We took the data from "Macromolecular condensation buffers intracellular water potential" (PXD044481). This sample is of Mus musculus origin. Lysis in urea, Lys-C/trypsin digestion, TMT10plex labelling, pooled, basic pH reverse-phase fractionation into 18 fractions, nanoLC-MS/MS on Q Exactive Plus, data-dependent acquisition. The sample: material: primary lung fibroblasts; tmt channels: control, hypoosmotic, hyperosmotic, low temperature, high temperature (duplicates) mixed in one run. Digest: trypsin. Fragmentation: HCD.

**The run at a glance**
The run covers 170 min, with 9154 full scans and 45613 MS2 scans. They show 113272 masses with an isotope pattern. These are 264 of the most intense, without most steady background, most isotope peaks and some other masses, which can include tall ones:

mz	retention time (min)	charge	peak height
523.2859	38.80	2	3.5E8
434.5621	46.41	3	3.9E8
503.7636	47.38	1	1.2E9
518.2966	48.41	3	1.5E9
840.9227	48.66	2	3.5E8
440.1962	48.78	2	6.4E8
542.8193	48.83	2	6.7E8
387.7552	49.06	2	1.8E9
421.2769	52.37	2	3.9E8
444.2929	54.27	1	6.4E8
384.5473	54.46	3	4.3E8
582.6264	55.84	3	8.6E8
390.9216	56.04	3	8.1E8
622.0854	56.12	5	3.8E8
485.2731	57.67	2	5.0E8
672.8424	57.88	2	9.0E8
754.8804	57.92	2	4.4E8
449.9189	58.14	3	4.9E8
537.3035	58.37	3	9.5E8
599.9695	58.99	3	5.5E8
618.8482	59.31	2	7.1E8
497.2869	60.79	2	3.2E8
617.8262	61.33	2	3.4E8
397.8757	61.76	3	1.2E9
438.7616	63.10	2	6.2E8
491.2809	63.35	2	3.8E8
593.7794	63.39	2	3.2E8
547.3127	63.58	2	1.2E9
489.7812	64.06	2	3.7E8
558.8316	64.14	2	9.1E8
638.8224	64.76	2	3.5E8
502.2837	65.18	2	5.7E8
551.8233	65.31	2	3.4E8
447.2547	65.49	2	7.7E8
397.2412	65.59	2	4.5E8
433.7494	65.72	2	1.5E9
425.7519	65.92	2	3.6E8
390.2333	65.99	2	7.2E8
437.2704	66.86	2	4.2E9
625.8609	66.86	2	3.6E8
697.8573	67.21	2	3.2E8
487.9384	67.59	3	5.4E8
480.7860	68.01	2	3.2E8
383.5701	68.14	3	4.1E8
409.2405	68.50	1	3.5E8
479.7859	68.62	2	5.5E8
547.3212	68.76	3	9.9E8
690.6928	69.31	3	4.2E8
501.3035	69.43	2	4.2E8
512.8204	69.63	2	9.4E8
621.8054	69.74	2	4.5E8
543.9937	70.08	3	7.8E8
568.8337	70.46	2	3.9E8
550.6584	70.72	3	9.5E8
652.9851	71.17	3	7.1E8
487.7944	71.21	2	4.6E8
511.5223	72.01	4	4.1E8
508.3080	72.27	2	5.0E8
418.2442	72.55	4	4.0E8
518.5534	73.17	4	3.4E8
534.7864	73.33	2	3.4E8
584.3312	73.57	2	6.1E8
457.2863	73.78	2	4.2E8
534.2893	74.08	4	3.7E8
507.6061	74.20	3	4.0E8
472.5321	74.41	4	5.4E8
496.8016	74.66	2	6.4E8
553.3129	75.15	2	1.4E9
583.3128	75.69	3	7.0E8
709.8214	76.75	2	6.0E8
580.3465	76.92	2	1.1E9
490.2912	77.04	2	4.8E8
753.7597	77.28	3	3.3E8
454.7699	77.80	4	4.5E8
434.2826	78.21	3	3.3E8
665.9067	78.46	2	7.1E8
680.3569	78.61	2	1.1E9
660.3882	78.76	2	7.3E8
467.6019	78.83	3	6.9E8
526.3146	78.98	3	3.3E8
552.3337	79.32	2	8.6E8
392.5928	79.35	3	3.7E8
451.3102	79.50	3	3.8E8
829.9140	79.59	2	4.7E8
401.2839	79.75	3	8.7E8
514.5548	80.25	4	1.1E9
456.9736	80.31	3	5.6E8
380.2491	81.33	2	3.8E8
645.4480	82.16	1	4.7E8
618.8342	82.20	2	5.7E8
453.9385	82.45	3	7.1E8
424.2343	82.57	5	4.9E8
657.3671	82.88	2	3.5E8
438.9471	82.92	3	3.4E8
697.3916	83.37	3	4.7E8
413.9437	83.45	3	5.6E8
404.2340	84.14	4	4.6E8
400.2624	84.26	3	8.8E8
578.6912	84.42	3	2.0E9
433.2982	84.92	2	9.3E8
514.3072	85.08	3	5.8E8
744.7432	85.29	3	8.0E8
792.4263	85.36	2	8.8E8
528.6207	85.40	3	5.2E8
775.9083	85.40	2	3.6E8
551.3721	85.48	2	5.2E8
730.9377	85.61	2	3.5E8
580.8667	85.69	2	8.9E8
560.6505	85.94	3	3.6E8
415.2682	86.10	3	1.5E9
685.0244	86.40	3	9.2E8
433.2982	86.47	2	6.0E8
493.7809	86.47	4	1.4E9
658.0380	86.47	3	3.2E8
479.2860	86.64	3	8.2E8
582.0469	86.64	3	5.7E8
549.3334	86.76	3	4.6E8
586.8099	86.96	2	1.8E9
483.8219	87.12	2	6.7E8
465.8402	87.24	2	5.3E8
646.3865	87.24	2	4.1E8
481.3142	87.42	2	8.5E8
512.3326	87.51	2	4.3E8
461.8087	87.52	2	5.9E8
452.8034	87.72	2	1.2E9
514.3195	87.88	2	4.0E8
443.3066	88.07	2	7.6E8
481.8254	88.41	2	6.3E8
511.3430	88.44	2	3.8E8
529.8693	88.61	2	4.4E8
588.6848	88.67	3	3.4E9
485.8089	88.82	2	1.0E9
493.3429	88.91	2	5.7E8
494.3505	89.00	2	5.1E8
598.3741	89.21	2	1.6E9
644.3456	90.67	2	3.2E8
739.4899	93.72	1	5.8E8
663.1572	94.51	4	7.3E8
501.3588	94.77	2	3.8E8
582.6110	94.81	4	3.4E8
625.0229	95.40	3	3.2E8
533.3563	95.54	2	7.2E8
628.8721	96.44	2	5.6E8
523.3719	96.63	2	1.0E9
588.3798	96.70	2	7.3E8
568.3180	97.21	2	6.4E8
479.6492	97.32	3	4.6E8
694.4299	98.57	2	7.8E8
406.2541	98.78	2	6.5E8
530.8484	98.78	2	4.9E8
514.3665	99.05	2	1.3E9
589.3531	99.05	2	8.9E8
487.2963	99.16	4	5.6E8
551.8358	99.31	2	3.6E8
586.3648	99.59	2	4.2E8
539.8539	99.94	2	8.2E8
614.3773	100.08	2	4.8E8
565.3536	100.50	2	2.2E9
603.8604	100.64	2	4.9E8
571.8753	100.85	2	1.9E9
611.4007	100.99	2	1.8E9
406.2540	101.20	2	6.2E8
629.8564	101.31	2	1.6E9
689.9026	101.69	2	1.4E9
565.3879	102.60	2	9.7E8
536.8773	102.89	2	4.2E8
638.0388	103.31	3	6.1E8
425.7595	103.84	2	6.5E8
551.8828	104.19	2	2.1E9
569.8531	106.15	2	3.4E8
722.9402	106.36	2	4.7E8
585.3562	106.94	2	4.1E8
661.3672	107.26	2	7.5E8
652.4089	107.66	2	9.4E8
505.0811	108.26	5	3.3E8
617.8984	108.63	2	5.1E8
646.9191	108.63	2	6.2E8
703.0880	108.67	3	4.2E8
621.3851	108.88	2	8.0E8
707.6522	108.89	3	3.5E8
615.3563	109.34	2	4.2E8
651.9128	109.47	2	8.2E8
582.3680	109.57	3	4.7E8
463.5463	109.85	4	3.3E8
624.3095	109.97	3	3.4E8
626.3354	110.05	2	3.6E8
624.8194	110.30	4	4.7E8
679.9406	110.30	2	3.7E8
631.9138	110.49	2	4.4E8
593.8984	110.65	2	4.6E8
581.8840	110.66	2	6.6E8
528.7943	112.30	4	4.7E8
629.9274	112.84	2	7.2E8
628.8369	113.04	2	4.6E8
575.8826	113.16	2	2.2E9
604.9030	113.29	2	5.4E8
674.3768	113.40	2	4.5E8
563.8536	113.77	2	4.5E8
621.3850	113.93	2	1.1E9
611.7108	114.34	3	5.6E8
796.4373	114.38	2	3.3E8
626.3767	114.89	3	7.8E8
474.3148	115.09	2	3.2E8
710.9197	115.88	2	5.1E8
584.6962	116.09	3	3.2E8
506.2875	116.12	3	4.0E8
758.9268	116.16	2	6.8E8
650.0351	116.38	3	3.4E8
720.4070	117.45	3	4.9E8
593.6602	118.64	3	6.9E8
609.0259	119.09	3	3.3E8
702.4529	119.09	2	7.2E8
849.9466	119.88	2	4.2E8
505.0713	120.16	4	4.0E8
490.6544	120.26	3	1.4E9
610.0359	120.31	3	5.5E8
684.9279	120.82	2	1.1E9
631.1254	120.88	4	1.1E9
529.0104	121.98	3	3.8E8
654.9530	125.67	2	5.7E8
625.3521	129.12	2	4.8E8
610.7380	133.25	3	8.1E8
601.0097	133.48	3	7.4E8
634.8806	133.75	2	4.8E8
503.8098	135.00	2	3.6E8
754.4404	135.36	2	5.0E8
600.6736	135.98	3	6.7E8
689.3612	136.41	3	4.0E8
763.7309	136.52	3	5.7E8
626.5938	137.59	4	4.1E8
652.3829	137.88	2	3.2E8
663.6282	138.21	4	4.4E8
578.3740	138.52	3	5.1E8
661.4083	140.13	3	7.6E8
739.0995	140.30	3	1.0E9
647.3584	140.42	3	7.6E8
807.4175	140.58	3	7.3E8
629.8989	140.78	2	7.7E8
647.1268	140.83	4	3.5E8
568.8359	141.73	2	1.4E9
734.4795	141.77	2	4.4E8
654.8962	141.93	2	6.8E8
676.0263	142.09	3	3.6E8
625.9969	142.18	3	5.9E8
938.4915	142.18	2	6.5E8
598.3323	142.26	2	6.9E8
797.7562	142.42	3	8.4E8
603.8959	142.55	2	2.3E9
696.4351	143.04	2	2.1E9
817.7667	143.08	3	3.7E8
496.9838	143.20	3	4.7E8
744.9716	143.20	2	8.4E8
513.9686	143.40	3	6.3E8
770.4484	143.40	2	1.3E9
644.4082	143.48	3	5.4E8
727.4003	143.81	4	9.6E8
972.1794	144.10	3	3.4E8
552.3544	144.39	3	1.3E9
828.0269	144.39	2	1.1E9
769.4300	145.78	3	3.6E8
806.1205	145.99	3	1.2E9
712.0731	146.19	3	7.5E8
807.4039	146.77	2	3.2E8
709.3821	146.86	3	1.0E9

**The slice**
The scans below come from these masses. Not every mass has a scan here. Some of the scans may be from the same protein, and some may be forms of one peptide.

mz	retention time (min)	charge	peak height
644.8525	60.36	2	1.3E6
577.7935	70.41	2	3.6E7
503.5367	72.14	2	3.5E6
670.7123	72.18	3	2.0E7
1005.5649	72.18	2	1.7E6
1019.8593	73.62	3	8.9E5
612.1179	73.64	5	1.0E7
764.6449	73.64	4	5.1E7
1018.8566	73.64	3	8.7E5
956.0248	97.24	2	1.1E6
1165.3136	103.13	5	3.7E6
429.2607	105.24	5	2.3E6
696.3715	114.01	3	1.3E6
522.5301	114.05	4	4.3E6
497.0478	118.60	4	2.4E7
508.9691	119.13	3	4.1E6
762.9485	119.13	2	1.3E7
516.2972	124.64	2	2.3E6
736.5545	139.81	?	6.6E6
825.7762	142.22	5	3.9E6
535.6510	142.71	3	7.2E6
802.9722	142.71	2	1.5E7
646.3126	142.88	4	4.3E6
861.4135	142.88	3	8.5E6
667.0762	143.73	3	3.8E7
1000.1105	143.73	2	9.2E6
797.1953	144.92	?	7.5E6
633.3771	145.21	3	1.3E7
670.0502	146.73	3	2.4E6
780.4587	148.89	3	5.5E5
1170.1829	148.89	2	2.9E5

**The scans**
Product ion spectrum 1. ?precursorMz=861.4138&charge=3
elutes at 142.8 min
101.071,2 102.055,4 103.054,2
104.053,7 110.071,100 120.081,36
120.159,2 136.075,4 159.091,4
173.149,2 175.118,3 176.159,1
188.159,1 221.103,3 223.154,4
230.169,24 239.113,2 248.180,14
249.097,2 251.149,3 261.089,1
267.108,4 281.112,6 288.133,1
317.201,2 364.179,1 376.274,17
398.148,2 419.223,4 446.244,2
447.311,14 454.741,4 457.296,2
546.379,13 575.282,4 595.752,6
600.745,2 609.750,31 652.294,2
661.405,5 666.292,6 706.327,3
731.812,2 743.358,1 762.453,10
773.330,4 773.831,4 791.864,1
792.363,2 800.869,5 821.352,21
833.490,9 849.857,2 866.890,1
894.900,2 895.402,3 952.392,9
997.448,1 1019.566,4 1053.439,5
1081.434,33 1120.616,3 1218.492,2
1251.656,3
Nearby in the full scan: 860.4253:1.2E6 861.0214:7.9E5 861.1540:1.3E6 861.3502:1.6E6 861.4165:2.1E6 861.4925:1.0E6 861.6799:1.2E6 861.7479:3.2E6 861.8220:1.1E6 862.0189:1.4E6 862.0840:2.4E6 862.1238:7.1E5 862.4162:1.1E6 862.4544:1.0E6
Annotated peaks: 376.274 [y1] | 447.311 [y2] | 546.379 [y3] | 661.405 [y4] | 762.453 [y5] | 833.490 [y6] | 1019.566 [y7] | 1120.616 [y8] | 1251.656 [y9] | 317.201 [b1] | 446.244 [b2] | 575.282 [b3] | 706.327 [b4] | 821.352 [b5] | 952.392 [b6] | 1081.434 [b7] | 1218.492 [b8] | 609.750 [b8^2] | 666.292 [b9^2] | 731.812 [b10^2] | 600.745 [b8-H2O^2] | 773.330 [b11-H2O^2] | 1053.439 [a7] | 223.154 [int. HI-CO] | 239.113 [int. EH-CO] | 249.097 [int. EH-H2O] | 251.149 [int. HI] | 261.089 [int. EM] | 267.108 [int. EH] | 288.133 [int. TW] | 398.148 [int. MEH] | 102.055 [Imm-E] | 104.053 [Imm-M] | 110.071 [Imm-H] | 159.091 [Imm-W] | 230.169 [whole tag] | 773.831 [b11-H2O^2+i]
Hits: {"[TMT6plex]-SEEMDMEHIMTWATDVAK[TMT6plex]": 0.99}

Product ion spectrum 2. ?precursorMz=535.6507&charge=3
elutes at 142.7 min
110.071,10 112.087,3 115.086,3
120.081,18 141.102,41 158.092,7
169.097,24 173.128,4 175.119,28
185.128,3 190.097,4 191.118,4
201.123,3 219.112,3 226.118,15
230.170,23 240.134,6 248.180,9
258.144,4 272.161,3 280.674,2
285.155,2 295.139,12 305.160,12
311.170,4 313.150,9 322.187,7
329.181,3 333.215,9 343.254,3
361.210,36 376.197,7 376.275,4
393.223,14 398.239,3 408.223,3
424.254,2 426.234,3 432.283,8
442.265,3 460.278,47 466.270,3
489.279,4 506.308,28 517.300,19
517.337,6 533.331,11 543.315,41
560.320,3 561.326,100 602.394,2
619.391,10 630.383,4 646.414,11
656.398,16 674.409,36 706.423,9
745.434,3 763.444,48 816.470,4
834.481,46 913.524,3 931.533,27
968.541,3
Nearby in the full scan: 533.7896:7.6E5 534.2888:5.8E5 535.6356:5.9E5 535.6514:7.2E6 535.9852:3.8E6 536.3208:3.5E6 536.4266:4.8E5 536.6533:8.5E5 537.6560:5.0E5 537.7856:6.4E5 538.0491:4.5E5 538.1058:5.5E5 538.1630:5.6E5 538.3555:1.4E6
Annotated peaks: 175.119 [y1] | 322.187 [y2] | 393.223 [y3] | 506.308 [y4] | 619.391 [y5] | 706.423 [y6] | 763.444 [y7] | 834.481 [y8] | 931.533 [y9] | 466.270 [y9^2] | 361.210 [b1] | 460.278 [b2] | 561.326 [b3] | 674.409 [b4] | 158.092 [y1-NH3] | 305.160 [y2-NH3] | 376.197 [y3-NH3] | 489.279 [y4-NH3] | 745.434 [y7-H2O] | 816.470 [y8-H2O] | 913.524 [y9-H2O] | 442.265 [b2-H2O] | 543.315 [b3-H2O] | 656.398 [b4-H2O] | 968.541 [b8-H2O] | 333.215 [a1] | 432.283 [a2] | 533.331 [a3] | 646.414 [a4] | 141.102 [int. PA-CO] | 169.097 [int. PA] | 173.128 [int. VT-CO] | 185.128 [int. LA] | 191.118 [int. AF-CO] | 201.123 [int. VT] | 219.112 [int. AF] | 226.118 [int. PAG] | 240.134 [int. GSI-H2O] | 258.144 [int. GSI] | 313.150 [int. PAGS] | 329.181 [int. AGSI] | 426.234 [int. PAGSI] | 112.087 [Imm-R-NH3] | 120.081 [Imm-F] | 230.170 [whole tag]
Hits: {"[TMT6plex]-MVTIPAGSILAFR": 0.99}

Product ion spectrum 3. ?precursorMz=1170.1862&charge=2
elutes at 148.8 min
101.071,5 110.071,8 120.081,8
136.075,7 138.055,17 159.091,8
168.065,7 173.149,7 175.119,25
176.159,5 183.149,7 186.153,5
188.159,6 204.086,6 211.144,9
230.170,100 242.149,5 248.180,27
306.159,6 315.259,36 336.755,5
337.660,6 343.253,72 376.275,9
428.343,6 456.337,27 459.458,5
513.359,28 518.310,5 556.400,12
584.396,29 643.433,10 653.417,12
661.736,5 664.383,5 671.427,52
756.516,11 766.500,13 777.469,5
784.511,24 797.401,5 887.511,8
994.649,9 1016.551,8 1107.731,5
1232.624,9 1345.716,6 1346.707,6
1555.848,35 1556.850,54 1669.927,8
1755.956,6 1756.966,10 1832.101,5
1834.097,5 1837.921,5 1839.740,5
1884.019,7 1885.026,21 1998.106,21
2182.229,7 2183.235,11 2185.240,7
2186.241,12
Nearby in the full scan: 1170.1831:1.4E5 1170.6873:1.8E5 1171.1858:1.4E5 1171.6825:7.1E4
Annotated peaks: 175.119 [y1] | 306.159 [y2] | 518.310 [y4] | 887.511 [y7] | 1016.551 [y8] | 1232.624 [y10] | 1345.716 [y11] | 1555.848 [y13] | 1755.956 [y15] | 1884.019 [y17] | 343.253 [b1] | 456.337 [b2] | 513.359 [b3] | 584.396 [b4] | 671.427 [b5] | 784.511 [b6] | 994.649 [b8] | 1107.731 [b9] | 653.417 [b5-H2O] | 766.500 [b6-H2O] | 315.259 [a1] | 428.343 [a2] | 556.400 [a4] | 643.433 [a5] | 756.516 [a6] | 183.149 [int. LP-CO] | 211.144 [int. LP] | 242.149 [int. QL] | 101.071 [Imm-Q] | 230.170 [whole tag] | 1556.850 [y13+i] | 1756.966 [y15+i]
Hits: {"[TMT6plex]-LLGASLPLLSEEQLQLVMR": 0.90}

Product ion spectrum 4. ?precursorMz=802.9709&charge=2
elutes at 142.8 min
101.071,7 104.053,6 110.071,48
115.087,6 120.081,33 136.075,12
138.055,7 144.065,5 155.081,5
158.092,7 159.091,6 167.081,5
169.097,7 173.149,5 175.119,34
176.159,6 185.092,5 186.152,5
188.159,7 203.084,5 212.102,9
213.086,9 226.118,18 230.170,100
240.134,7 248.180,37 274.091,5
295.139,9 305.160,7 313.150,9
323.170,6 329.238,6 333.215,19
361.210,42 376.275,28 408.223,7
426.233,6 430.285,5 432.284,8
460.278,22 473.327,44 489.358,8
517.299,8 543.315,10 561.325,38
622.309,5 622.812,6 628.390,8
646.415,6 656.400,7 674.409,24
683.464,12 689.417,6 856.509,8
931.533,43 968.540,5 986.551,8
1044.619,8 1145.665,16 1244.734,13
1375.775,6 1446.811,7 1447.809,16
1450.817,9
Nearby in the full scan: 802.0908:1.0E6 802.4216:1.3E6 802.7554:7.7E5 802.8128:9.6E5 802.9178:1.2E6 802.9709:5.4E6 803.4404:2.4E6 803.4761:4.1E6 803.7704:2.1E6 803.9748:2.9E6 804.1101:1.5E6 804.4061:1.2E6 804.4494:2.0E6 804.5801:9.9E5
The same neutral mass as scan 2, in a different charge state and at about the same time. The peaks in common include that scan's b1, b2, b3, b4, y1 and y9.
Annotated peaks: 175.119 [y1] | 931.533 [y9] | 1044.619 [y10] | 1145.665 [y11] | 1244.734 [y12] | 361.210 [b1] | 460.278 [b2] | 561.325 [b3] | 674.409 [b4] | 986.551 [b8] | 158.092 [y1-NH3] | 305.160 [y2-NH3] | 543.315 [b3-H2O] | 656.400 [b4-H2O] | 968.540 [b8-H2O] | 333.215 [a1] | 432.284 [a2] | 646.415 [a4] | 226.118 [int. PAG] | 313.150 [int. PAGS] | 426.233 [int. PAGSI] | 104.053 [Imm-M] | 120.081 [Imm-F] | 230.170 [whole tag]
Hits: {"[TMT6plex]-MVTIPAGSILAFR": 0.99}

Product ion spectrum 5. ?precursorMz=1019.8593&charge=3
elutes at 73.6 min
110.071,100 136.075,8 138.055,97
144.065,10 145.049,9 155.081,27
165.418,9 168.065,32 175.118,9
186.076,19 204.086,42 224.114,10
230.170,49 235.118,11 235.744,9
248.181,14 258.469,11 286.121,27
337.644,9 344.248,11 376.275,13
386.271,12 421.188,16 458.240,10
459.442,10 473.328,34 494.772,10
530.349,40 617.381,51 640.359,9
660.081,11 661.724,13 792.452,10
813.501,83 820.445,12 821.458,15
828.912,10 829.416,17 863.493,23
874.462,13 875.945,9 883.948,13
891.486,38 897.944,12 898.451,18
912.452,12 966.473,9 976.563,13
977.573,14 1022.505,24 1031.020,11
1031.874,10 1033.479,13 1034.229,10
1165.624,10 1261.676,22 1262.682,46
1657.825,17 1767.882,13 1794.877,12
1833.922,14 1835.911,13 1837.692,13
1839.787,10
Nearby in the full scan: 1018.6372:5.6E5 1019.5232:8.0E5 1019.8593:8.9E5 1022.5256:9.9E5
Annotated peaks: 376.275 [y1] | 473.328 [y2] | 530.349 [y3] | 617.381 [y4] | 813.501 [y6] | 976.563 [y7] | 1261.676 [y10] | 386.271 [b1] | 820.445 [b5] | 891.486 [b6] | 494.772 [b7^2] | 829.416 [b14^2] | 1794.877 [b15] | 897.944 [b15^2] | 640.359 [b4-NH3] | 874.462 [b6-NH3] | 792.452 [a5] | 863.493 [a6] | 155.081 [int. PG] | 235.118 [int. HP] | 286.121 [int. PGM] | 110.071 [Imm-H] | 136.075 [Imm-Y] | 230.170 [whole tag] | 898.451 [b15^2+i] | 977.573 [y7+i] | 1262.682 [y10+i]
Hits: {"[TMT6plex]-REAAYAPPASGNQN[Deamidated]HPGMYPVSGPK[TMT6plex] selected as M+2": 0.60, "[TMT6plex]-REAAYAPPASGN[Deamidated]QNHPGMYPVSGPK[TMT6plex] selected as M+2": 0.15, "[TMT6plex]-REAAYAPPASGNQNHPGMYPVSGPK[TMT6plex] selected as M+3": 0.10, "[TMT6plex]-REAAYAPPASGNQ[Deamidated]NHPGMYPVSGPK[TMT6plex] selected as M+2": 0.10}
A deamidated peptide is hard to tell from a heavier isotope of the unmodified one.

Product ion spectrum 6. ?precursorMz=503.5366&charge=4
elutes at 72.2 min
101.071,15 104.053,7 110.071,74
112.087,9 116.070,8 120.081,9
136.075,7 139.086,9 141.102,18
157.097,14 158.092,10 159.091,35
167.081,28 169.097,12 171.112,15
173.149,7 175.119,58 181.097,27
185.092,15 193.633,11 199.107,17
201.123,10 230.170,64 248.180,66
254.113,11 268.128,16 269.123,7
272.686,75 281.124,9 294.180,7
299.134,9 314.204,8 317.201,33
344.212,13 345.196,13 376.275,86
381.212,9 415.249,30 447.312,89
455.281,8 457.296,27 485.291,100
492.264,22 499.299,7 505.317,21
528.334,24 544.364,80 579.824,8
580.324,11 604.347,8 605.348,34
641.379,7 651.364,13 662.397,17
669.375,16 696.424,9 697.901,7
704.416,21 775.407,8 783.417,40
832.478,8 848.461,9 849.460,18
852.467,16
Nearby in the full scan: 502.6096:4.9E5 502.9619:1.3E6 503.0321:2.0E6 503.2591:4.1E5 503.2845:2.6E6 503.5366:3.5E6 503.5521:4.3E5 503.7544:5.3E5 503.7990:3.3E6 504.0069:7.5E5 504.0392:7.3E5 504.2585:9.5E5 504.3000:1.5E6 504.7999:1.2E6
Annotated peaks: 376.275 [y1] | 447.312 [y2] | 544.364 [y3] | 272.686 [y3^2] | 415.249 [y6^2] | 317.201 [b1] | 485.291 [b3] | 669.375 [b5] | 783.417 [b6] | 314.204 [y4-H2O^2] | 605.348 [y10-H2O^2] | 651.364 [b5-H2O] | 457.296 [a3] | 641.379 [a5] | 141.102 [int. PA-CO] | 157.097 [int. PS-CO] | 167.081 [int. PS-H2O] | 169.097 [int. PA] | 171.112 [int. PT-CO] | 181.097 [int. PT-H2O] | 185.092 [int. PS] | 199.107 [int. PT] | 201.123 [int. LS] | 281.124 [int. PSN-H2O] | 299.134 [int. PSN] | 230.170 [whole tag]
Hits: {"[TMT6plex]-SPAPSNPTLSPSTPAK[TMT6plex] selected as M+1": 0.99}

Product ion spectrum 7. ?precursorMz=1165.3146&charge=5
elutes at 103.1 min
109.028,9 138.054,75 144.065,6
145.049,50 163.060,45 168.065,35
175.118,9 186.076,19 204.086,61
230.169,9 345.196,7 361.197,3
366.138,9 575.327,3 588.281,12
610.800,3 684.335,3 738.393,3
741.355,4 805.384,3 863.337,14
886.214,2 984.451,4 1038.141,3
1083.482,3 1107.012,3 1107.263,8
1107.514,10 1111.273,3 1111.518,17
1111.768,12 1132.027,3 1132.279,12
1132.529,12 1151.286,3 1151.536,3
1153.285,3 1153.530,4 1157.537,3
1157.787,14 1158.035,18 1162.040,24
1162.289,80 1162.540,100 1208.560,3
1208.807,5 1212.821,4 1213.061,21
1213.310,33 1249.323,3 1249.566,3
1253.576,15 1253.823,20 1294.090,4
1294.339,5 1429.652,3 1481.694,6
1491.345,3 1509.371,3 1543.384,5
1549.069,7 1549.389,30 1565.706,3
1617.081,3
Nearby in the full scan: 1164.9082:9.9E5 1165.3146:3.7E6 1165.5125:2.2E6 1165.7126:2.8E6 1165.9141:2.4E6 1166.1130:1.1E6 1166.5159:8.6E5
Annotated peaks: 175.118 [y1] | 361.197 [y2] | 575.327 [y4] | 738.393 [y5] | 345.196 [b1] | 588.281 [b3] | 863.337 [b5] | 610.800 [b6^2] | 684.335 [b7^2] | 1481.694 [b8] | 741.355 [b8^2] | 805.384 [b9^2] | 984.451 [b18^3] | 1083.482 [b20^3] | 138.054 [HexNAc fragment oxonium] | 144.065 [HexNAc fragment oxonium] | 168.065 [HexNAc-2H2O oxonium] | 186.076 [HexNAc-H2O oxonium] | 204.086 [HexNAc oxonium] | 366.138 [HexHexNAc oxonium] | 1111.273 [Y0^4] | 1162.040 [Y1^4] | 230.169 [whole tag] | 1162.289 [Y1^4+i] | 1162.540 [Y1^4+2i]
Hits: {"[TMT6plex]-DQDC[Carbamidomethyl]DK[TMT6plex]FNQC[Carbamidomethyl]GTC[Carbamidomethyl]TEFK[TMT6plex]EC[Carbamidomethyl]HTIQNYTLWR, glycosylated (about 1378 Da of glycan, composition uncertain), taking the precursor as the M+2 isotope peak": 0.90}

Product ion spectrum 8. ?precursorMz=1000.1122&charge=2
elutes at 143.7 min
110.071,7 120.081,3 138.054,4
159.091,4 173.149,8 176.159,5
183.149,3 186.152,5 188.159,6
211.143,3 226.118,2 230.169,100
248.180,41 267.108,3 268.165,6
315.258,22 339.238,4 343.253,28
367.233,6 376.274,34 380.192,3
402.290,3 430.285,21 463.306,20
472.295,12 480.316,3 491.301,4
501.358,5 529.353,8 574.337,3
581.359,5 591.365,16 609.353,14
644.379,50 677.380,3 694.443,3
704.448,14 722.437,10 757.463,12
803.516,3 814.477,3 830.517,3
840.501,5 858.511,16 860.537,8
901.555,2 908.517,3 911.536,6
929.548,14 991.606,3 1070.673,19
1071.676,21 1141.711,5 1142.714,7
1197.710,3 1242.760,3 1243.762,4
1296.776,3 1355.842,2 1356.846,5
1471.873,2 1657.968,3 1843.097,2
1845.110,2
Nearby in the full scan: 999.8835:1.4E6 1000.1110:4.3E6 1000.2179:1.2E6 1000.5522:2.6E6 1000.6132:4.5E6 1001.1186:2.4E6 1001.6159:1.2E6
Annotated peaks: 376.274 [y1] | 463.306 [y2] | 591.365 [y3] | 704.448 [y4] | 803.516 [y5] | 860.537 [y6] | 1070.673 [y8] | 1141.711 [y9] | 1242.760 [y10] | 1355.842 [y11] | 343.253 [b1] | 430.285 [b2] | 529.353 [b3] | 644.379 [b4] | 757.463 [b5] | 858.511 [b6] | 929.548 [b7] | 574.337 [y3-NH3] | 840.501 [b6-H2O] | 911.536 [b7-H2O] | 315.258 [a1] | 402.290 [a2] | 501.358 [a3] | 830.517 [a6] | 901.555 [a7] | 991.606 [precursor-NH3^2] | 183.149 [int. PL-CO] | 211.143 [int. PL] | 268.165 [int. PLG] | 367.233 [int. PLGV] | 480.316 [int. PLGVL] | 230.169 [whole tag] | 1071.676 [y8+i] | 1142.714 [y9+i] | 1243.762 [y10+i]
Hits: {"[TMT6plex]-LSVDLTAPLGVLQSK[TMT6plex]": 0.99}

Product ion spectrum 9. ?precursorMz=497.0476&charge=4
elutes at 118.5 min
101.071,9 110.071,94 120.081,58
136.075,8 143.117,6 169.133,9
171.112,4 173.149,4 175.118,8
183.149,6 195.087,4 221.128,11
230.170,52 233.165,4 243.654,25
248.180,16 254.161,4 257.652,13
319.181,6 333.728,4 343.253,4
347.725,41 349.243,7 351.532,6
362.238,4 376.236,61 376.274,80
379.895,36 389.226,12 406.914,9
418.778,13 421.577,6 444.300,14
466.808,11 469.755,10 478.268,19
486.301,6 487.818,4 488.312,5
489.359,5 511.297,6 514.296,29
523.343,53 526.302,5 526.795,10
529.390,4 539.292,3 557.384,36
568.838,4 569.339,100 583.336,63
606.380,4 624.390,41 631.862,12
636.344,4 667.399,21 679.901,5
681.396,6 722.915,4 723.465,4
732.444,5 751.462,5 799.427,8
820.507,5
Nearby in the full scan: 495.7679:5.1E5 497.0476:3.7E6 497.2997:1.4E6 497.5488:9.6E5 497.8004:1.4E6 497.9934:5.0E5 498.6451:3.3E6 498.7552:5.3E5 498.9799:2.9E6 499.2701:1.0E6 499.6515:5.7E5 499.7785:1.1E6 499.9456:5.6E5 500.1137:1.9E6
Annotated peaks: 376.274 [y1] | 523.343 [y2] | 624.390 [y3] | 723.465 [y4] | 820.507 [y5] | 679.901 [y10^2] | 514.296 [b2] | 257.652 [b2^2] | 799.427 [b5] | 478.268 [b6^2] | 319.181 [b6^3] | 526.795 [b7^2] | 351.532 [b7^3] | 583.336 [b8^2] | 389.226 [b8^3] | 631.862 [b9^2] | 421.577 [b9^3] | 681.396 [b10^2] | 606.380 [y3-H2O] | 469.755 [b6-NH3^2] | 722.915 [b11-H2O^2] | 349.243 [a1] | 486.301 [a2] | 143.117 [int. LG-CO] | 171.112 [int. LG] | 254.161 [int. RP] | 110.071 [Imm-H] | 120.081 [Imm-F] | 230.170 [whole tag]
Hits: {"[TMT6plex]-FHLGDRPIPVTFK[TMT6plex]": 0.99}

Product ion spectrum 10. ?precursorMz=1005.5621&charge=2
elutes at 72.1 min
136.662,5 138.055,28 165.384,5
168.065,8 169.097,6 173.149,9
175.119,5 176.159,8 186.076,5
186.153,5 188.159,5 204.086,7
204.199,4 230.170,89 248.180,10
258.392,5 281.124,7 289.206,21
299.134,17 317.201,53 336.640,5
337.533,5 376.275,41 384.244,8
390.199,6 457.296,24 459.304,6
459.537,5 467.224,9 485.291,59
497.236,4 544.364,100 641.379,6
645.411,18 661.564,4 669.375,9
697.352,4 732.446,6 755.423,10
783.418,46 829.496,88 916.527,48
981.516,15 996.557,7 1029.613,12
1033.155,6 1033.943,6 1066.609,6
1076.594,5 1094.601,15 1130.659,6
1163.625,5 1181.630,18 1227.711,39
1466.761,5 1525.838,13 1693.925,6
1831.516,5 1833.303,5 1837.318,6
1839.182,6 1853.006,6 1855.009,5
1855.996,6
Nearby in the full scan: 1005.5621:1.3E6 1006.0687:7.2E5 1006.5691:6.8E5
Annotated peaks: 376.275 [y1] | 544.364 [y3] | 645.411 [y4] | 732.446 [y5] | 829.496 [y6] | 916.527 [y7] | 1029.613 [y8] | 1130.659 [y9] | 1227.711 [y10] | 1525.838 [y13] | 1693.925 [y15] | 317.201 [b1] | 485.291 [b3] | 669.375 [b5] | 783.418 [b6] | 981.516 [b8] | 1094.601 [b9] | 1181.630 [b10] | 1466.761 [b13] | 1076.594 [b9-H2O] | 1163.625 [b10-H2O] | 289.206 [a1] | 457.296 [a3] | 641.379 [a5] | 755.423 [a6] | 1066.609 [a9] | 996.557 [precursor-H2O^2] | 169.097 [int. PA] | 281.124 [int. PSN-H2O] | 299.134 [int. PSN] | 467.224 [int. PAPSN] | 497.236 [int. PSNPT] | 230.170 [whole tag]
Hits: {"[TMT6plex]-SPAPSNPTLSPSTPAK[TMT6plex]": 0.99}

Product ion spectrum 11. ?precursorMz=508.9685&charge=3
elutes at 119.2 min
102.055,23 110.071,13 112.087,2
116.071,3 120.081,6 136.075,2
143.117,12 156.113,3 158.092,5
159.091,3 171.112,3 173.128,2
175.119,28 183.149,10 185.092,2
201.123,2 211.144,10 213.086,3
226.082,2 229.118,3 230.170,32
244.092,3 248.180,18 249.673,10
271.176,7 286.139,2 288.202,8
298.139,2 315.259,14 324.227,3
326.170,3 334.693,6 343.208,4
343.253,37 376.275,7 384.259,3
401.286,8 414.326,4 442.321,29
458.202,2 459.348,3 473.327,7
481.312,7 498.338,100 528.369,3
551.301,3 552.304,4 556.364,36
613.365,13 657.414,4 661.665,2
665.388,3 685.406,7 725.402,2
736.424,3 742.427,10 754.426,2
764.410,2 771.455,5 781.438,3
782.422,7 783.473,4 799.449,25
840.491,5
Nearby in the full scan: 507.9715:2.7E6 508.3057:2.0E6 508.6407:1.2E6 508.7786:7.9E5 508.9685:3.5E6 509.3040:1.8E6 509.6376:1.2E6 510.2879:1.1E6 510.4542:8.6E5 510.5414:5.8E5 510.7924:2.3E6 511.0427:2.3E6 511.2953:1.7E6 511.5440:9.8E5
Annotated peaks: 175.119 [y1] | 288.202 [y2] | 401.286 [y3] | 498.338 [y4] | 249.673 [y4^2] | 613.365 [y5] | 783.473 [y7] | 840.491 [y8] | 343.253 [b1] | 442.321 [b2] | 556.364 [b3] | 685.406 [b4] | 742.427 [b5] | 799.449 [b6] | 158.092 [y1-NH3] | 271.176 [y2-NH3] | 384.259 [y3-NH3] | 481.312 [y4-NH3] | 725.402 [b5-NH3] | 781.438 [b6-H2O] | 782.422 [b6-NH3] | 315.259 [a1] | 414.326 [a2] | 528.369 [a3] | 657.414 [a4] | 771.455 [a6] | 143.117 [int. GI-CO] | 171.112 [int. GI] | 183.149 [int. PL-CO] | 185.092 [int. DP-CO] | 201.123 [int. ID-CO] | 211.144 [int. PL] | 213.086 [int. DP] | 226.082 [int. NE-H2O] | 229.118 [int. ID] | 244.092 [int. NE] | 286.139 [int. GID] | 324.227 [int. PLL] | 326.170 [int. IDP] | 102.055 [Imm-E] | 112.087 [Imm-R-NH3] | 230.170 [whole tag]
Hits: {"[TMT6plex]-IVNEGGIDPLLR": 0.99}

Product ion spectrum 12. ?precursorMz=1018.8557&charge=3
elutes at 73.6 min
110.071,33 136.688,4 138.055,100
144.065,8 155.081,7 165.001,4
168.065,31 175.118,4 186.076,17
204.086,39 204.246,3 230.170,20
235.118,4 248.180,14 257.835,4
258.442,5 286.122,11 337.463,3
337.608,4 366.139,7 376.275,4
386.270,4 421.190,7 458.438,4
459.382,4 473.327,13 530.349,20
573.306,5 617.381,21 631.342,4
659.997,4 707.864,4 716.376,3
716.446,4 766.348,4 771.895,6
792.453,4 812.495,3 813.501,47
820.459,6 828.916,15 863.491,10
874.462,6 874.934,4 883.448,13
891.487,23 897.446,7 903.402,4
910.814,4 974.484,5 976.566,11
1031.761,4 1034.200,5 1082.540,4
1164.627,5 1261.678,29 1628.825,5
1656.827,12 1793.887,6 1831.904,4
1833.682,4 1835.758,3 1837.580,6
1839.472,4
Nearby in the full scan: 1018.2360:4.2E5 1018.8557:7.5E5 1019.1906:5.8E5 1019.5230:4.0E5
Annotated peaks: 376.275 [y1] | 473.327 [y2] | 530.349 [y3] | 617.381 [y4] | 716.446 [y5] | 813.501 [y6] | 976.566 [y7] | 1164.627 [y9] | 1261.678 [y10] | 631.342 [y10^2] | 1082.540 [y19^2] | 386.270 [b1] | 891.487 [b6] | 707.864 [b12^2] | 771.895 [b13^2] | 1656.827 [b14] | 828.916 [b14^2] | 1793.887 [b15] | 897.446 [b15^2] | 974.484 [b17^2] | 874.462 [b6-NH3] | 863.491 [a6] | 1628.825 [a14] | 155.081 [int. PG] | 235.118 [int. HP] | 286.122 [int. PGM] | 110.071 [Imm-H] | 230.170 [whole tag]
Hits: {"[TMT6plex]-REAAYAPPASGNQNHPGMYPVSGPK[TMT6plex]": 0.99}

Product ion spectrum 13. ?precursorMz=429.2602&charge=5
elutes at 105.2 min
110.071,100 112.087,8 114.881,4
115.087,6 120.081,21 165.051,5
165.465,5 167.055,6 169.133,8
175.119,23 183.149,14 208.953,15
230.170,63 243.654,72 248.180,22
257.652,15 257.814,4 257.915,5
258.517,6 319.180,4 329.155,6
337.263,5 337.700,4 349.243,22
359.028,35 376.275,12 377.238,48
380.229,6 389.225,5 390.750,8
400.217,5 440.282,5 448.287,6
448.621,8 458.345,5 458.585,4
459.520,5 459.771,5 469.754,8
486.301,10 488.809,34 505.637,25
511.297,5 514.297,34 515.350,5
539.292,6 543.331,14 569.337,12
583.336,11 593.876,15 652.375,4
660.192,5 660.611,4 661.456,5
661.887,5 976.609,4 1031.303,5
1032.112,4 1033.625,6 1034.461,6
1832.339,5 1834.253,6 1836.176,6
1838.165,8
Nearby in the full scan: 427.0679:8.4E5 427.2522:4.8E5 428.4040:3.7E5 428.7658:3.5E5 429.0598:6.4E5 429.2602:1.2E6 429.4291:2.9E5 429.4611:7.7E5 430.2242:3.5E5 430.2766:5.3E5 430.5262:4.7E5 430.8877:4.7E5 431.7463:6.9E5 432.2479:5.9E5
Annotated peaks: 175.119 [y1] | 390.750 [y4^2] | 440.282 [y5^2] | 976.609 [y6] | 488.809 [y6^2] | 593.876 [y8^2] | 448.287 [y9^3] | 505.637 [y11^3] | 543.331 [y12^3] | 377.238 [b1] | 514.297 [b2] | 257.652 [b2^2] | 400.217 [b5^2] | 319.180 [b6^3] | 583.336 [b8^2] | 389.225 [b8^3] | 515.350 [y2-NH3] | 469.754 [b6-NH3^2] | 349.243 [a1] | 486.301 [a2] | 329.155 [int. GDR] | 110.071 [Imm-H] | 112.087 [Imm-R-NH3] | 120.081 [Imm-F] | 230.170 [whole tag] | 448.621 [y9^3+i]
Hits: {"[TMT6plex]-FHLGDRPIPVTFK[TMT6plex]R selected as M+1": 0.99}

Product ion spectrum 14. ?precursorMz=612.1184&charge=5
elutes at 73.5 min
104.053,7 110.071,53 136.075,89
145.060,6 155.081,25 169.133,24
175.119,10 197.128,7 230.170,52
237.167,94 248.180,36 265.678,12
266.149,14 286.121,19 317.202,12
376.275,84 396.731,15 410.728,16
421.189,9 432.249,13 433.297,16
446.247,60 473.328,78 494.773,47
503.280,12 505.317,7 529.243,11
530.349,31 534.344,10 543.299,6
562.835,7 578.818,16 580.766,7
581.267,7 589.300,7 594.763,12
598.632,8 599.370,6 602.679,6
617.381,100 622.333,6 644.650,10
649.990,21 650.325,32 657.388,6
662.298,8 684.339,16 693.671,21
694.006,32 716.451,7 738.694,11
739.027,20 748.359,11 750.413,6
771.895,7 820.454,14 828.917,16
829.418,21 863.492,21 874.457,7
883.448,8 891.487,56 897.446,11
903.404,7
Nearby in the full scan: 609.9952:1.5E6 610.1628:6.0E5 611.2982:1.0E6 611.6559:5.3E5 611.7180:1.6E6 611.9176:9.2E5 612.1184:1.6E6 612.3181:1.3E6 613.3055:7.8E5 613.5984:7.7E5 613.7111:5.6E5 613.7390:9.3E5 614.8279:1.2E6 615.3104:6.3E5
Annotated peaks: 376.275 [y1] | 473.328 [y2] | 237.167 [y2^2] | 530.349 [y3] | 265.678 [y3^2] | 617.381 [y4] | 716.451 [y5] | 657.388 [b4] | 820.454 [b5] | 410.728 [b5^2] | 891.487 [b6] | 446.247 [b6^2] | 494.773 [b7^2] | 543.299 [b8^2] | 578.818 [b9^2] | 622.333 [b10^2] | 771.895 [b13^2] | 828.917 [b14^2] | 897.446 [b15^2] | 598.632 [b15^3] | 649.990 [b17^3] | 693.671 [b18^3] | 599.370 [y4-H2O] | 874.457 [b6-NH3] | 863.492 [a6] | 145.060 [int. SG] | 155.081 [int. PG] | 169.133 [int. PV-CO] | 197.128 [int. PV] | 266.149 [int. APP] | 286.121 [int. PGM] | 104.053 [Imm-M] | 110.071 [Imm-H] | 136.075 [Imm-Y] | 230.170 [whole tag] | 650.325 [b17^3+i] | 694.006 [b18^3+i] | 829.418 [b14^2+i]
Hits: {"[TMT6plex]-REAAYAPPASGNQNHPGMYPVSGPK[TMT6plex] selected as M+2": 0.99}

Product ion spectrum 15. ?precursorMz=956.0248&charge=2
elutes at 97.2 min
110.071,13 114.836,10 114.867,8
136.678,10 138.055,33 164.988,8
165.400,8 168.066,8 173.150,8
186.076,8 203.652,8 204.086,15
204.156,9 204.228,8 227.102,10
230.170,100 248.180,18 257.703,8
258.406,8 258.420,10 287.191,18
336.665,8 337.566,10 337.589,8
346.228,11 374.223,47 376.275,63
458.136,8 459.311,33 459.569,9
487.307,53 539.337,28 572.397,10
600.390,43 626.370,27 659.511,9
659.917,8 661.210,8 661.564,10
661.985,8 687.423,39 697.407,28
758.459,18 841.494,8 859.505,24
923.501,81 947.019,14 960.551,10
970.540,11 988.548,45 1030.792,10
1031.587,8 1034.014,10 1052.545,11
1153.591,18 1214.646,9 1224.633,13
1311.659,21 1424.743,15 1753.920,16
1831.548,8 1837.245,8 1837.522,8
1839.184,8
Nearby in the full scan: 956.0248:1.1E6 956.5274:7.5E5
Annotated peaks: 376.275 [y1] | 539.337 [y2] | 626.370 [y3] | 697.407 [y4] | 923.501 [y6] | 1052.545 [y7] | 1153.591 [y8] | 1224.633 [y9] | 1311.659 [y10] | 1424.743 [y11] | 287.191 [b1] | 374.223 [b2] | 487.307 [b3] | 600.390 [b4] | 687.423 [b5] | 758.459 [b6] | 859.505 [b7] | 988.548 [b8] | 1214.646 [b10] | 841.494 [b7-H2O] | 970.540 [b8-H2O] | 346.228 [a2] | 459.311 [a3] | 572.397 [a4] | 960.551 [a8] | 947.019 [precursor-H2O^2] | 227.102 [int. EP] | 230.170 [whole tag]
Hits: {"[TMT6plex]-GSILSATEPEASYK[TMT6plex]": 0.99}

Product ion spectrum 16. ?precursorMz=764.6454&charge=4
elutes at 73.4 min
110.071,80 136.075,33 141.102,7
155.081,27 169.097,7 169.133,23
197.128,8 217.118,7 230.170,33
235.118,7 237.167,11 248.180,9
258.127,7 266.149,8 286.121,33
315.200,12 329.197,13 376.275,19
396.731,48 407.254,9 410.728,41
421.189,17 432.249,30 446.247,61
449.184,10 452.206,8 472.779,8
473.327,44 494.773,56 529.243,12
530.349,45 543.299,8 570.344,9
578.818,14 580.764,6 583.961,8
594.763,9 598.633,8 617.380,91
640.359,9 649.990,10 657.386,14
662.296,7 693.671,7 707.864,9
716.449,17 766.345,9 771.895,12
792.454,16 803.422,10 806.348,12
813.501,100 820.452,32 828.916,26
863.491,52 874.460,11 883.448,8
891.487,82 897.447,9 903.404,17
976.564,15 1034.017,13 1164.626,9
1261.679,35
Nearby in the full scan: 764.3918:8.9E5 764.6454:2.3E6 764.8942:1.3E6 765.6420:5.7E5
Annotated peaks: 376.275 [y1] | 473.327 [y2] | 237.167 [y2^2] | 530.349 [y3] | 617.380 [y4] | 716.449 [y5] | 813.501 [y6] | 407.254 [y6^2] | 976.564 [y7] | 1164.626 [y9] | 1261.679 [y10] | 1034.017 [y18^2] | 657.386 [b4] | 329.197 [b4^2] | 820.452 [b5] | 410.728 [b5^2] | 891.487 [b6] | 446.247 [b6^2] | 494.773 [b7^2] | 543.299 [b8^2] | 578.818 [b9^2] | 707.864 [b12^2] | 771.895 [b13^2] | 828.916 [b14^2] | 897.447 [b15^2] | 598.633 [b15^3] | 649.990 [b17^3] | 693.671 [b18^3] | 640.359 [b4-NH3] | 803.422 [b5-NH3] | 874.460 [b6-NH3] | 792.454 [a5] | 863.491 [a6] | 141.102 [int. AP-CO] | 155.081 [int. PG] | 169.097 [int. AP] | 169.133 [int. PV-CO] | 197.128 [int. PV] | 235.118 [int. HP] | 266.149 [int. APP] | 286.121 [int. PGM] | 449.184 [int. PGMY] | 110.071 [Imm-H] | 136.075 [Imm-Y] | 230.170 [whole tag]
Hits: {"[TMT6plex]-REAAYAPPASGNQNHPGMYPVSGPK[TMT6plex] selected as M+1": 0.99}

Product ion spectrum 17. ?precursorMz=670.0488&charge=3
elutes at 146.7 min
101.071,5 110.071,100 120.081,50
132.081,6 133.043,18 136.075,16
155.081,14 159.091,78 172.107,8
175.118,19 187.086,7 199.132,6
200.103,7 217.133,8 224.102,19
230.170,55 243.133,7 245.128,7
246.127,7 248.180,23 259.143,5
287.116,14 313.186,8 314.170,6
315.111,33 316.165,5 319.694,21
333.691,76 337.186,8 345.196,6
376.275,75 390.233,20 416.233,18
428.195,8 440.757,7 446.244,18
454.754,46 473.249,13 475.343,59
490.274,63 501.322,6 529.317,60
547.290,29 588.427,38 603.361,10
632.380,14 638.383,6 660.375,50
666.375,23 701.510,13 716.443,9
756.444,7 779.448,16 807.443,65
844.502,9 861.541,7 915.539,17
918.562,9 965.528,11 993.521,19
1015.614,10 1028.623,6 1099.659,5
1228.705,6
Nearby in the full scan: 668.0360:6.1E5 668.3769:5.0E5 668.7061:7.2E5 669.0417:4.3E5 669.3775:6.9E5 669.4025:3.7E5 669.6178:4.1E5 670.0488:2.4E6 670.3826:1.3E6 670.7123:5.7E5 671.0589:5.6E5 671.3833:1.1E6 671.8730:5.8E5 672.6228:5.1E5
Annotated peaks: 376.275 [y1] | 475.343 [y2] | 588.427 [y3] | 701.510 [y4] | 861.541 [y5] | 918.562 [y6] | 1015.614 [y7] | 446.244 [b2] | 547.290 [b3] | 660.375 [b4] | 807.443 [b5] | 993.521 [b6] | 666.375 [y9-NH3^2] | 632.380 [a4] | 779.448 [a5] | 965.528 [a6] | 315.111 [int. PGC[Carbamidomethyl]] | 428.195 [int. PGC[Carbamidomethyl]L] | 120.081 [Imm-F] | 133.043 [Imm-C(cam)] | 159.091 [Imm-W] | 230.170 [whole tag]
Hits: {"[TMT6plex]-TDTIFWPGC[Carbamidomethyl]LLVK[TMT6plex]": 0.99}

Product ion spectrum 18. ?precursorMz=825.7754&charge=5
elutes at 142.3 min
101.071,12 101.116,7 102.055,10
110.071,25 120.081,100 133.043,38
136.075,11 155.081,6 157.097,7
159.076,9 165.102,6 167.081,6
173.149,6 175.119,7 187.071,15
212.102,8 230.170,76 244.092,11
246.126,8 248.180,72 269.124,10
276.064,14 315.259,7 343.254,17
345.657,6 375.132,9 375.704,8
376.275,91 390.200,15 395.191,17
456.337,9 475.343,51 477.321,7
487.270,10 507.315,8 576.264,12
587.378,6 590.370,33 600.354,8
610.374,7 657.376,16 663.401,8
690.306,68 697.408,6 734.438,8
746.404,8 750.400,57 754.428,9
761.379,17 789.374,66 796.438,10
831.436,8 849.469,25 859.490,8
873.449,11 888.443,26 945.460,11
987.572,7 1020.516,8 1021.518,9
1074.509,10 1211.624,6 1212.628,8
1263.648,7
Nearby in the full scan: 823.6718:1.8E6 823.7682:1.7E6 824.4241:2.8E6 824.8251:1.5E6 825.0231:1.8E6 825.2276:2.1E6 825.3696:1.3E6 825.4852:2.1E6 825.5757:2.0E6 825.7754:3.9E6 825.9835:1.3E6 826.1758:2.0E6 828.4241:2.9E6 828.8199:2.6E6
Annotated peaks: 376.275 [y1] | 475.343 [y2] | 590.370 [y3] | 750.400 [y4] | 375.704 [y4^2] | 849.469 [y5] | 390.200 [b1] | 576.264 [b3] | 690.306 [b4] | 789.374 [b5] | 888.443 [b6] | 945.460 [b7] | 1074.509 [b8] | 761.379 [a5] | 157.097 [int. VG] | 159.076 [int. GT] | 187.071 [int. GE] | 244.092 [int. EN] | 276.064 [int. DC[Carbamidomethyl]] | 375.132 [int. MDQ] | 101.071 [Imm-Q] | 102.055 [Imm-E] | 110.071 [Imm-H] | 120.081 [Imm-F] | 133.043 [Imm-C(cam)] | 230.170 [whole tag]
Hits: {"[TMT6plex]-C[Carbamidomethyl]GENVVGEGTGC[Carbamidomethyl]TAMDQVFHVDC[Carbamidomethyl]FTC[Carbamidomethyl]IVC[Carbamidomethyl]DVK[TMT6plex] selected as M+2": 0.85}

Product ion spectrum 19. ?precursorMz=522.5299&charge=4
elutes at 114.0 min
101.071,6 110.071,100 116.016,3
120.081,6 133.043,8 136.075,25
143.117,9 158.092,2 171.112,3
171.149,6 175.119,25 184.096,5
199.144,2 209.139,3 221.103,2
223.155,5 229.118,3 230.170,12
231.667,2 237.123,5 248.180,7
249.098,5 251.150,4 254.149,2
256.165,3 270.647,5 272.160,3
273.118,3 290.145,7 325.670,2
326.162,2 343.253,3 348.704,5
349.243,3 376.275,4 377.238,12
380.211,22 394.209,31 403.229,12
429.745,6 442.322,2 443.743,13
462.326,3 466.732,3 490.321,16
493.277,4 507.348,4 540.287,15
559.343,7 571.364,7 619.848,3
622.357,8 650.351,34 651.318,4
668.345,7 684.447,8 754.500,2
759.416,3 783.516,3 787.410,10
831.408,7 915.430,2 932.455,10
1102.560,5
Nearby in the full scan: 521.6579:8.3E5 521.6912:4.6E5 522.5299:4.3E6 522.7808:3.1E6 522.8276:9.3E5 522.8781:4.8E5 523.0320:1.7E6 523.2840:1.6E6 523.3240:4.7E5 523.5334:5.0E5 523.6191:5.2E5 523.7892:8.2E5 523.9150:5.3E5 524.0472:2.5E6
Annotated peaks: 175.119 [y1] | 290.145 [y2] | 403.229 [y3] | 540.287 [y4] | 270.647 [y4^2] | 668.345 [y5] | 831.408 [y6] | 932.455 [y7] | 466.732 [y7^2] | 1102.560 [y9] | 377.238 [b1] | 490.321 [b2] | 650.351 [b3] | 787.410 [b4] | 394.209 [b4^2] | 443.743 [b5^2] | 493.277 [b6^2] | 158.092 [y1-NH3] | 273.118 [y2-NH3] | 651.318 [y5-NH3] | 325.670 [y5-H2O^2] | 326.162 [y5-NH3^2] | 915.430 [y7-NH3] | 619.848 [b9-H2O^2] | 349.243 [a1] | 462.326 [a2] | 622.357 [a3] | 759.416 [a4] | 143.117 [int. GI-CO] | 171.112 [int. GI] | 171.149 [int. VV-CO] | 199.144 [int. VV] | 223.155 [int. HI-CO] | 229.118 [int. ID] | 251.150 [int. HI] | 254.149 [int. GIT-H2O] | 256.165 [int. VVG] | 272.160 [int. GIT] | 101.071 [Imm-Q] | 110.071 [Imm-H] | 120.081 [Imm-F] | 133.043 [Imm-C(cam)] | 136.075 [Imm-Y] | 230.170 [whole tag]
Hits: {"[TMT6plex]-FIC[Carbamidomethyl]HVVGITYQHIDR": 0.99}

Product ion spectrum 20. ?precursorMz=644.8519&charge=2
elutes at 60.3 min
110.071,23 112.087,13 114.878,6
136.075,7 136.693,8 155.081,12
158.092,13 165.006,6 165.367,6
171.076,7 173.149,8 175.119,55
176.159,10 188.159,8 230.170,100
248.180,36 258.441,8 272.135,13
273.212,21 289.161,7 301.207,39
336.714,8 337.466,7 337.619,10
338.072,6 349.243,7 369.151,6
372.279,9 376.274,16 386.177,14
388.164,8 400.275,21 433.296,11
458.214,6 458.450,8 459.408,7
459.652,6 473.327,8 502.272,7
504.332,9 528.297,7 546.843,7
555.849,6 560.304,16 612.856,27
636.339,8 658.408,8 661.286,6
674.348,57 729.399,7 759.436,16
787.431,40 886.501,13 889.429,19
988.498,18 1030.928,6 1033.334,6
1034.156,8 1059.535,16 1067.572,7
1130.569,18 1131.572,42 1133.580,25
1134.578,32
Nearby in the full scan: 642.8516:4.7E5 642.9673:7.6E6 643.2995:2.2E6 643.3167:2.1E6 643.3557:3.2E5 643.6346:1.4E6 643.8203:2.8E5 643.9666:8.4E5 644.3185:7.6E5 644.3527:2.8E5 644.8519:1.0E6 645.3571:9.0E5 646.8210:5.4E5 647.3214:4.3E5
Annotated peaks: 175.119 [y1] | 289.161 [y2] | 502.272 [y4] | 729.399 [y6] | 889.429 [y7] | 988.498 [y8] | 301.207 [b1] | 400.275 [b2] | 560.304 [b3] | 674.348 [b4] | 787.431 [b5] | 886.501 [b6] | 158.092 [y1-NH3] | 272.135 [y2-NH3] | 386.177 [y3-NH3] | 273.212 [a1] | 372.279 [a2] | 759.436 [a5] | 636.339 [precursor-NH3^2] | 388.164 [int. C[Carbamidomethyl]NI] | 112.087 [Imm-R-NH3] | 230.170 [whole tag]
Hits: {"[TMT6plex]-AVC[Carbamidomethyl]NIVNNR": 0.99}

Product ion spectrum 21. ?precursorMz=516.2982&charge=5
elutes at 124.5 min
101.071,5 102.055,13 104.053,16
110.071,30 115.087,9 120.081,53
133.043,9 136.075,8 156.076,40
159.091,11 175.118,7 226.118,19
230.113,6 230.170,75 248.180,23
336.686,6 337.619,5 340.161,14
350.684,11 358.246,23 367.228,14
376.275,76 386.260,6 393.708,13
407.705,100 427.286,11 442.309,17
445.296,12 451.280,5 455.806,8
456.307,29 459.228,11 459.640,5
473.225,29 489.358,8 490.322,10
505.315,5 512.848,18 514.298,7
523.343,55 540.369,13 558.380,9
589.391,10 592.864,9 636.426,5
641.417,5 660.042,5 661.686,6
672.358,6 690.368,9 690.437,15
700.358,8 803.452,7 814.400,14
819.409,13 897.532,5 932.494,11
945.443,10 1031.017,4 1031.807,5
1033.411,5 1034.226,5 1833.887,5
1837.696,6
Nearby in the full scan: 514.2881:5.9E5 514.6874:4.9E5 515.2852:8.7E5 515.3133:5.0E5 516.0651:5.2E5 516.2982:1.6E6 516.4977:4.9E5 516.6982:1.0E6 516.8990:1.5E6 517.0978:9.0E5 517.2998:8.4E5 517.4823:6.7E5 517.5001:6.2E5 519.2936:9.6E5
Annotated peaks: 376.275 [y1] | 523.343 [y2] | 636.426 [y3] | 367.228 [b1] | 514.298 [b2] | 700.358 [b4] | 350.684 [b4^2] | 814.400 [b5] | 407.705 [b5^2] | 945.443 [b6] | 473.225 [b6^2] | 226.118 [int. PQ] | 340.161 [int. PQN] | 427.286 [int. SK[TMT6plex]-H2O] | 445.296 [int. SK[TMT6plex]] | 540.369 [int. ISK[TMT6plex]-H2O] | 558.380 [int. ISK[TMT6plex]] | 101.071 [Imm-Q] | 102.055 [Imm-E] | 104.053 [Imm-M] | 110.071 [Imm-H] | 120.081 [Imm-F] | 230.170 [whole tag]
Hits: {"[TMT6plex]-HFGENMVISK[TMT6plex]PQNLFK[TMT6plex] selected as M+1": 0.98}

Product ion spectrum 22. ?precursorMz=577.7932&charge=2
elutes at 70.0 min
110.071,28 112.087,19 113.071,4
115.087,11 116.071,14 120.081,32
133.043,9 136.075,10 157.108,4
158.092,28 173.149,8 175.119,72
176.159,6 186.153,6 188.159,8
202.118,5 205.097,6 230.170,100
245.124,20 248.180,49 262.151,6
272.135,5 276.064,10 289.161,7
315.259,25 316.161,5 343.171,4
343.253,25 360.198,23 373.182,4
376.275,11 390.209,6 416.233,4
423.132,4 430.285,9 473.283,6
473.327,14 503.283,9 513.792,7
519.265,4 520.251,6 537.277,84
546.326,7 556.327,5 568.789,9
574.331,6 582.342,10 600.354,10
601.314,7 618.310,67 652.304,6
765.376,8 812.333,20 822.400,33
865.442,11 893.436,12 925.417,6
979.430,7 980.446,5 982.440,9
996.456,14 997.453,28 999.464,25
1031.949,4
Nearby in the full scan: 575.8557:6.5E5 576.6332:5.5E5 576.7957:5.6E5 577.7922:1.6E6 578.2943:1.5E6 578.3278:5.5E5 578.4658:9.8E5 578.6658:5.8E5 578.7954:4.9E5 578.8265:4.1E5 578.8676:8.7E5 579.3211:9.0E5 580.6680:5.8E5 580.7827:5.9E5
Annotated peaks: 175.119 [y1] | 262.151 [y2] | 390.209 [y4] | 537.277 [y5] | 652.304 [y6] | 812.333 [y7] | 343.253 [b1] | 503.283 [b2] | 618.310 [b3] | 765.376 [b4] | 822.400 [b5] | 893.436 [b6] | 157.108 [y1-H2O] | 158.092 [y1-NH3] | 245.124 [y2-NH3] | 316.161 [y3-NH3] | 373.182 [y4-NH3] | 519.265 [y5-H2O] | 520.251 [y5-NH3] | 315.259 [a1] | 865.442 [a6] | 568.789 [precursor-H2O^2] | 205.097 [int. FG] | 276.064 [int. C[Carbamidomethyl]D] | 423.132 [int. C[Carbamidomethyl]DF] | 112.087 [Imm-R-NH3] | 120.081 [Imm-F] | 133.043 [Imm-C(cam)] | 230.170 [whole tag]
Hits: {"[TMT6plex]-IC[Carbamidomethyl]DFGASR": 0.99}

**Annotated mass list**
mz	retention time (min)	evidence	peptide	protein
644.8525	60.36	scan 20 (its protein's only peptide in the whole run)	[TMT6plex]-AVC[Carbamidomethyl]NIVNNR	Hus1 (rests on one peptide)
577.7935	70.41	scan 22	[TMT6plex]-IC[Carbamidomethyl]DFGASR	Map3k20
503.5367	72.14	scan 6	[TMT6plex]-SPAPSNPTLSPSTPAK[TMT6plex] selected as M+1	Mybbp1a
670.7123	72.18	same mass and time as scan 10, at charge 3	[TMT6plex]-SPAPSNPTLSPSTPAK[TMT6plex]	Mybbp1a
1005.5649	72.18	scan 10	[TMT6plex]-SPAPSNPTLSPSTPAK[TMT6plex]	Mybbp1a
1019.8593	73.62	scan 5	[TMT6plex]-REAAYAPPASGNQN[Deamidated]HPGMYPVSGPK[TMT6plex] selected as M+2 (uncertain)	Lpp
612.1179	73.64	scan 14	[TMT6plex]-REAAYAPPASGNQNHPGMYPVSGPK[TMT6plex] selected as M+2	Lpp
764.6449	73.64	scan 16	[TMT6plex]-REAAYAPPASGNQNHPGMYPVSGPK[TMT6plex] selected as M+1	Lpp
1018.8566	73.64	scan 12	[TMT6plex]-REAAYAPPASGNQNHPGMYPVSGPK[TMT6plex]	Lpp
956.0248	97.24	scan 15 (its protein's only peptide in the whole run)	[TMT6plex]-GSILSATEPEASYK[TMT6plex]	Slc16a4 (rests on one peptide)
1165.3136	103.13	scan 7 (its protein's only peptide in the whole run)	[TMT6plex]-DQDC[Carbamidomethyl]DK[TMT6plex]FNQC[Carbamidomethyl]GTC[Carbamidomethyl]TEFK[TMT6plex]EC[Carbamidomethyl]HTIQNYTLWR with an N-glycan of about 1378 Da, composition not settled, taking the precursor as the M+2 isotope peak	Ctsz (rests on one peptide)
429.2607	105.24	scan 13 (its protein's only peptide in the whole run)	[TMT6plex]-FHLGDRPIPVTFK[TMT6plex]R selected as M+1	Trabd (rests on one peptide)
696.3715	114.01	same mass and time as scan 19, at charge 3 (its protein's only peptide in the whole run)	[TMT6plex]-FIC[Carbamidomethyl]HVVGITYQHIDR	Eif3k (rests on one peptide)
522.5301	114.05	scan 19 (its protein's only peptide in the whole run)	[TMT6plex]-FIC[Carbamidomethyl]HVVGITYQHIDR	Eif3k (rests on one peptide)
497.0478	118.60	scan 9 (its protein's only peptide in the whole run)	[TMT6plex]-FHLGDRPIPVTFK[TMT6plex]	Trabd (rests on one peptide)
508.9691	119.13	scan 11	[TMT6plex]-IVNEGGIDPLLR	Pxdn
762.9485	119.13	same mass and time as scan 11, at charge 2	[TMT6plex]-IVNEGGIDPLLR	Pxdn
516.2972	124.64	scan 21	[TMT6plex]-HFGENMVISK[TMT6plex]PQNLFK[TMT6plex] selected as M+1	Mybbp1a
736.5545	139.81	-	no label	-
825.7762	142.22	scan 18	[TMT6plex]-C[Carbamidomethyl]GENVVGEGTGC[Carbamidomethyl]TAMDQVFHVDC[Carbamidomethyl]FTC[Carbamidomethyl]IVC[Carbamidomethyl]DVK[TMT6plex] selected as M+2	Lpp
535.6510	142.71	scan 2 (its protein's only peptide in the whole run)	[TMT6plex]-MVTIPAGSILAFR	Gsdmd (rests on one peptide)
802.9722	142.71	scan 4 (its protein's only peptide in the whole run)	[TMT6plex]-MVTIPAGSILAFR	Gsdmd (rests on one peptide)
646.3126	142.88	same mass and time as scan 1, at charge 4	[TMT6plex]-SEEMDMEHIMTWATDVAK[TMT6plex]	Map3k20
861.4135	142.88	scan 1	[TMT6plex]-SEEMDMEHIMTWATDVAK[TMT6plex]	Map3k20
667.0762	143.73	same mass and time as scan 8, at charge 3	[TMT6plex]-LSVDLTAPLGVLQSK[TMT6plex]	Mybbp1a
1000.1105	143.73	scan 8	[TMT6plex]-LSVDLTAPLGVLQSK[TMT6plex]	Mybbp1a
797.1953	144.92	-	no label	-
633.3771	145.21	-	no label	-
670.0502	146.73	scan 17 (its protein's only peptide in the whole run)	[TMT6plex]-TDTIFWPGC[Carbamidomethyl]LLVK[TMT6plex]	Pdgfc (rests on one peptide)
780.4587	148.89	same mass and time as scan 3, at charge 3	[TMT6plex]-LLGASLPLLSEEQLQLVMR	Mybbp1a
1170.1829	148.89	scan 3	[TMT6plex]-LLGASLPLLSEEQLQLVMR	Mybbp1a

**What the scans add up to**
- Scans 1 and 22: 2 peptides of Mitogen-activated protein kinase kinase kinase 20 (Map3k20, Q9ESL4). These scans cover residues 99-116 and 149-156 of its 802 residues.
- Scans 3, 6, 8, 10 and 21: 4 peptides of Myb-binding protein 1A (Mybbp1a, Q7TPV4). These scans cover residues 306-324, 330-345, 1098-1112 and 1244-1259 of its 1344 residues.
- Scans 5, 12, 14, 16 and 18: 2 peptides of Lipoma-preferred partner homolog (Lpp, Q8BFW7). These scans cover residues 329-353 and 420-451 of its 613 residues.
- Scans 9 and 13: 2 peptides of TraB domain-containing protein (Trabd, Q99JY4). These scans cover residues 185-198 of its 376 residues.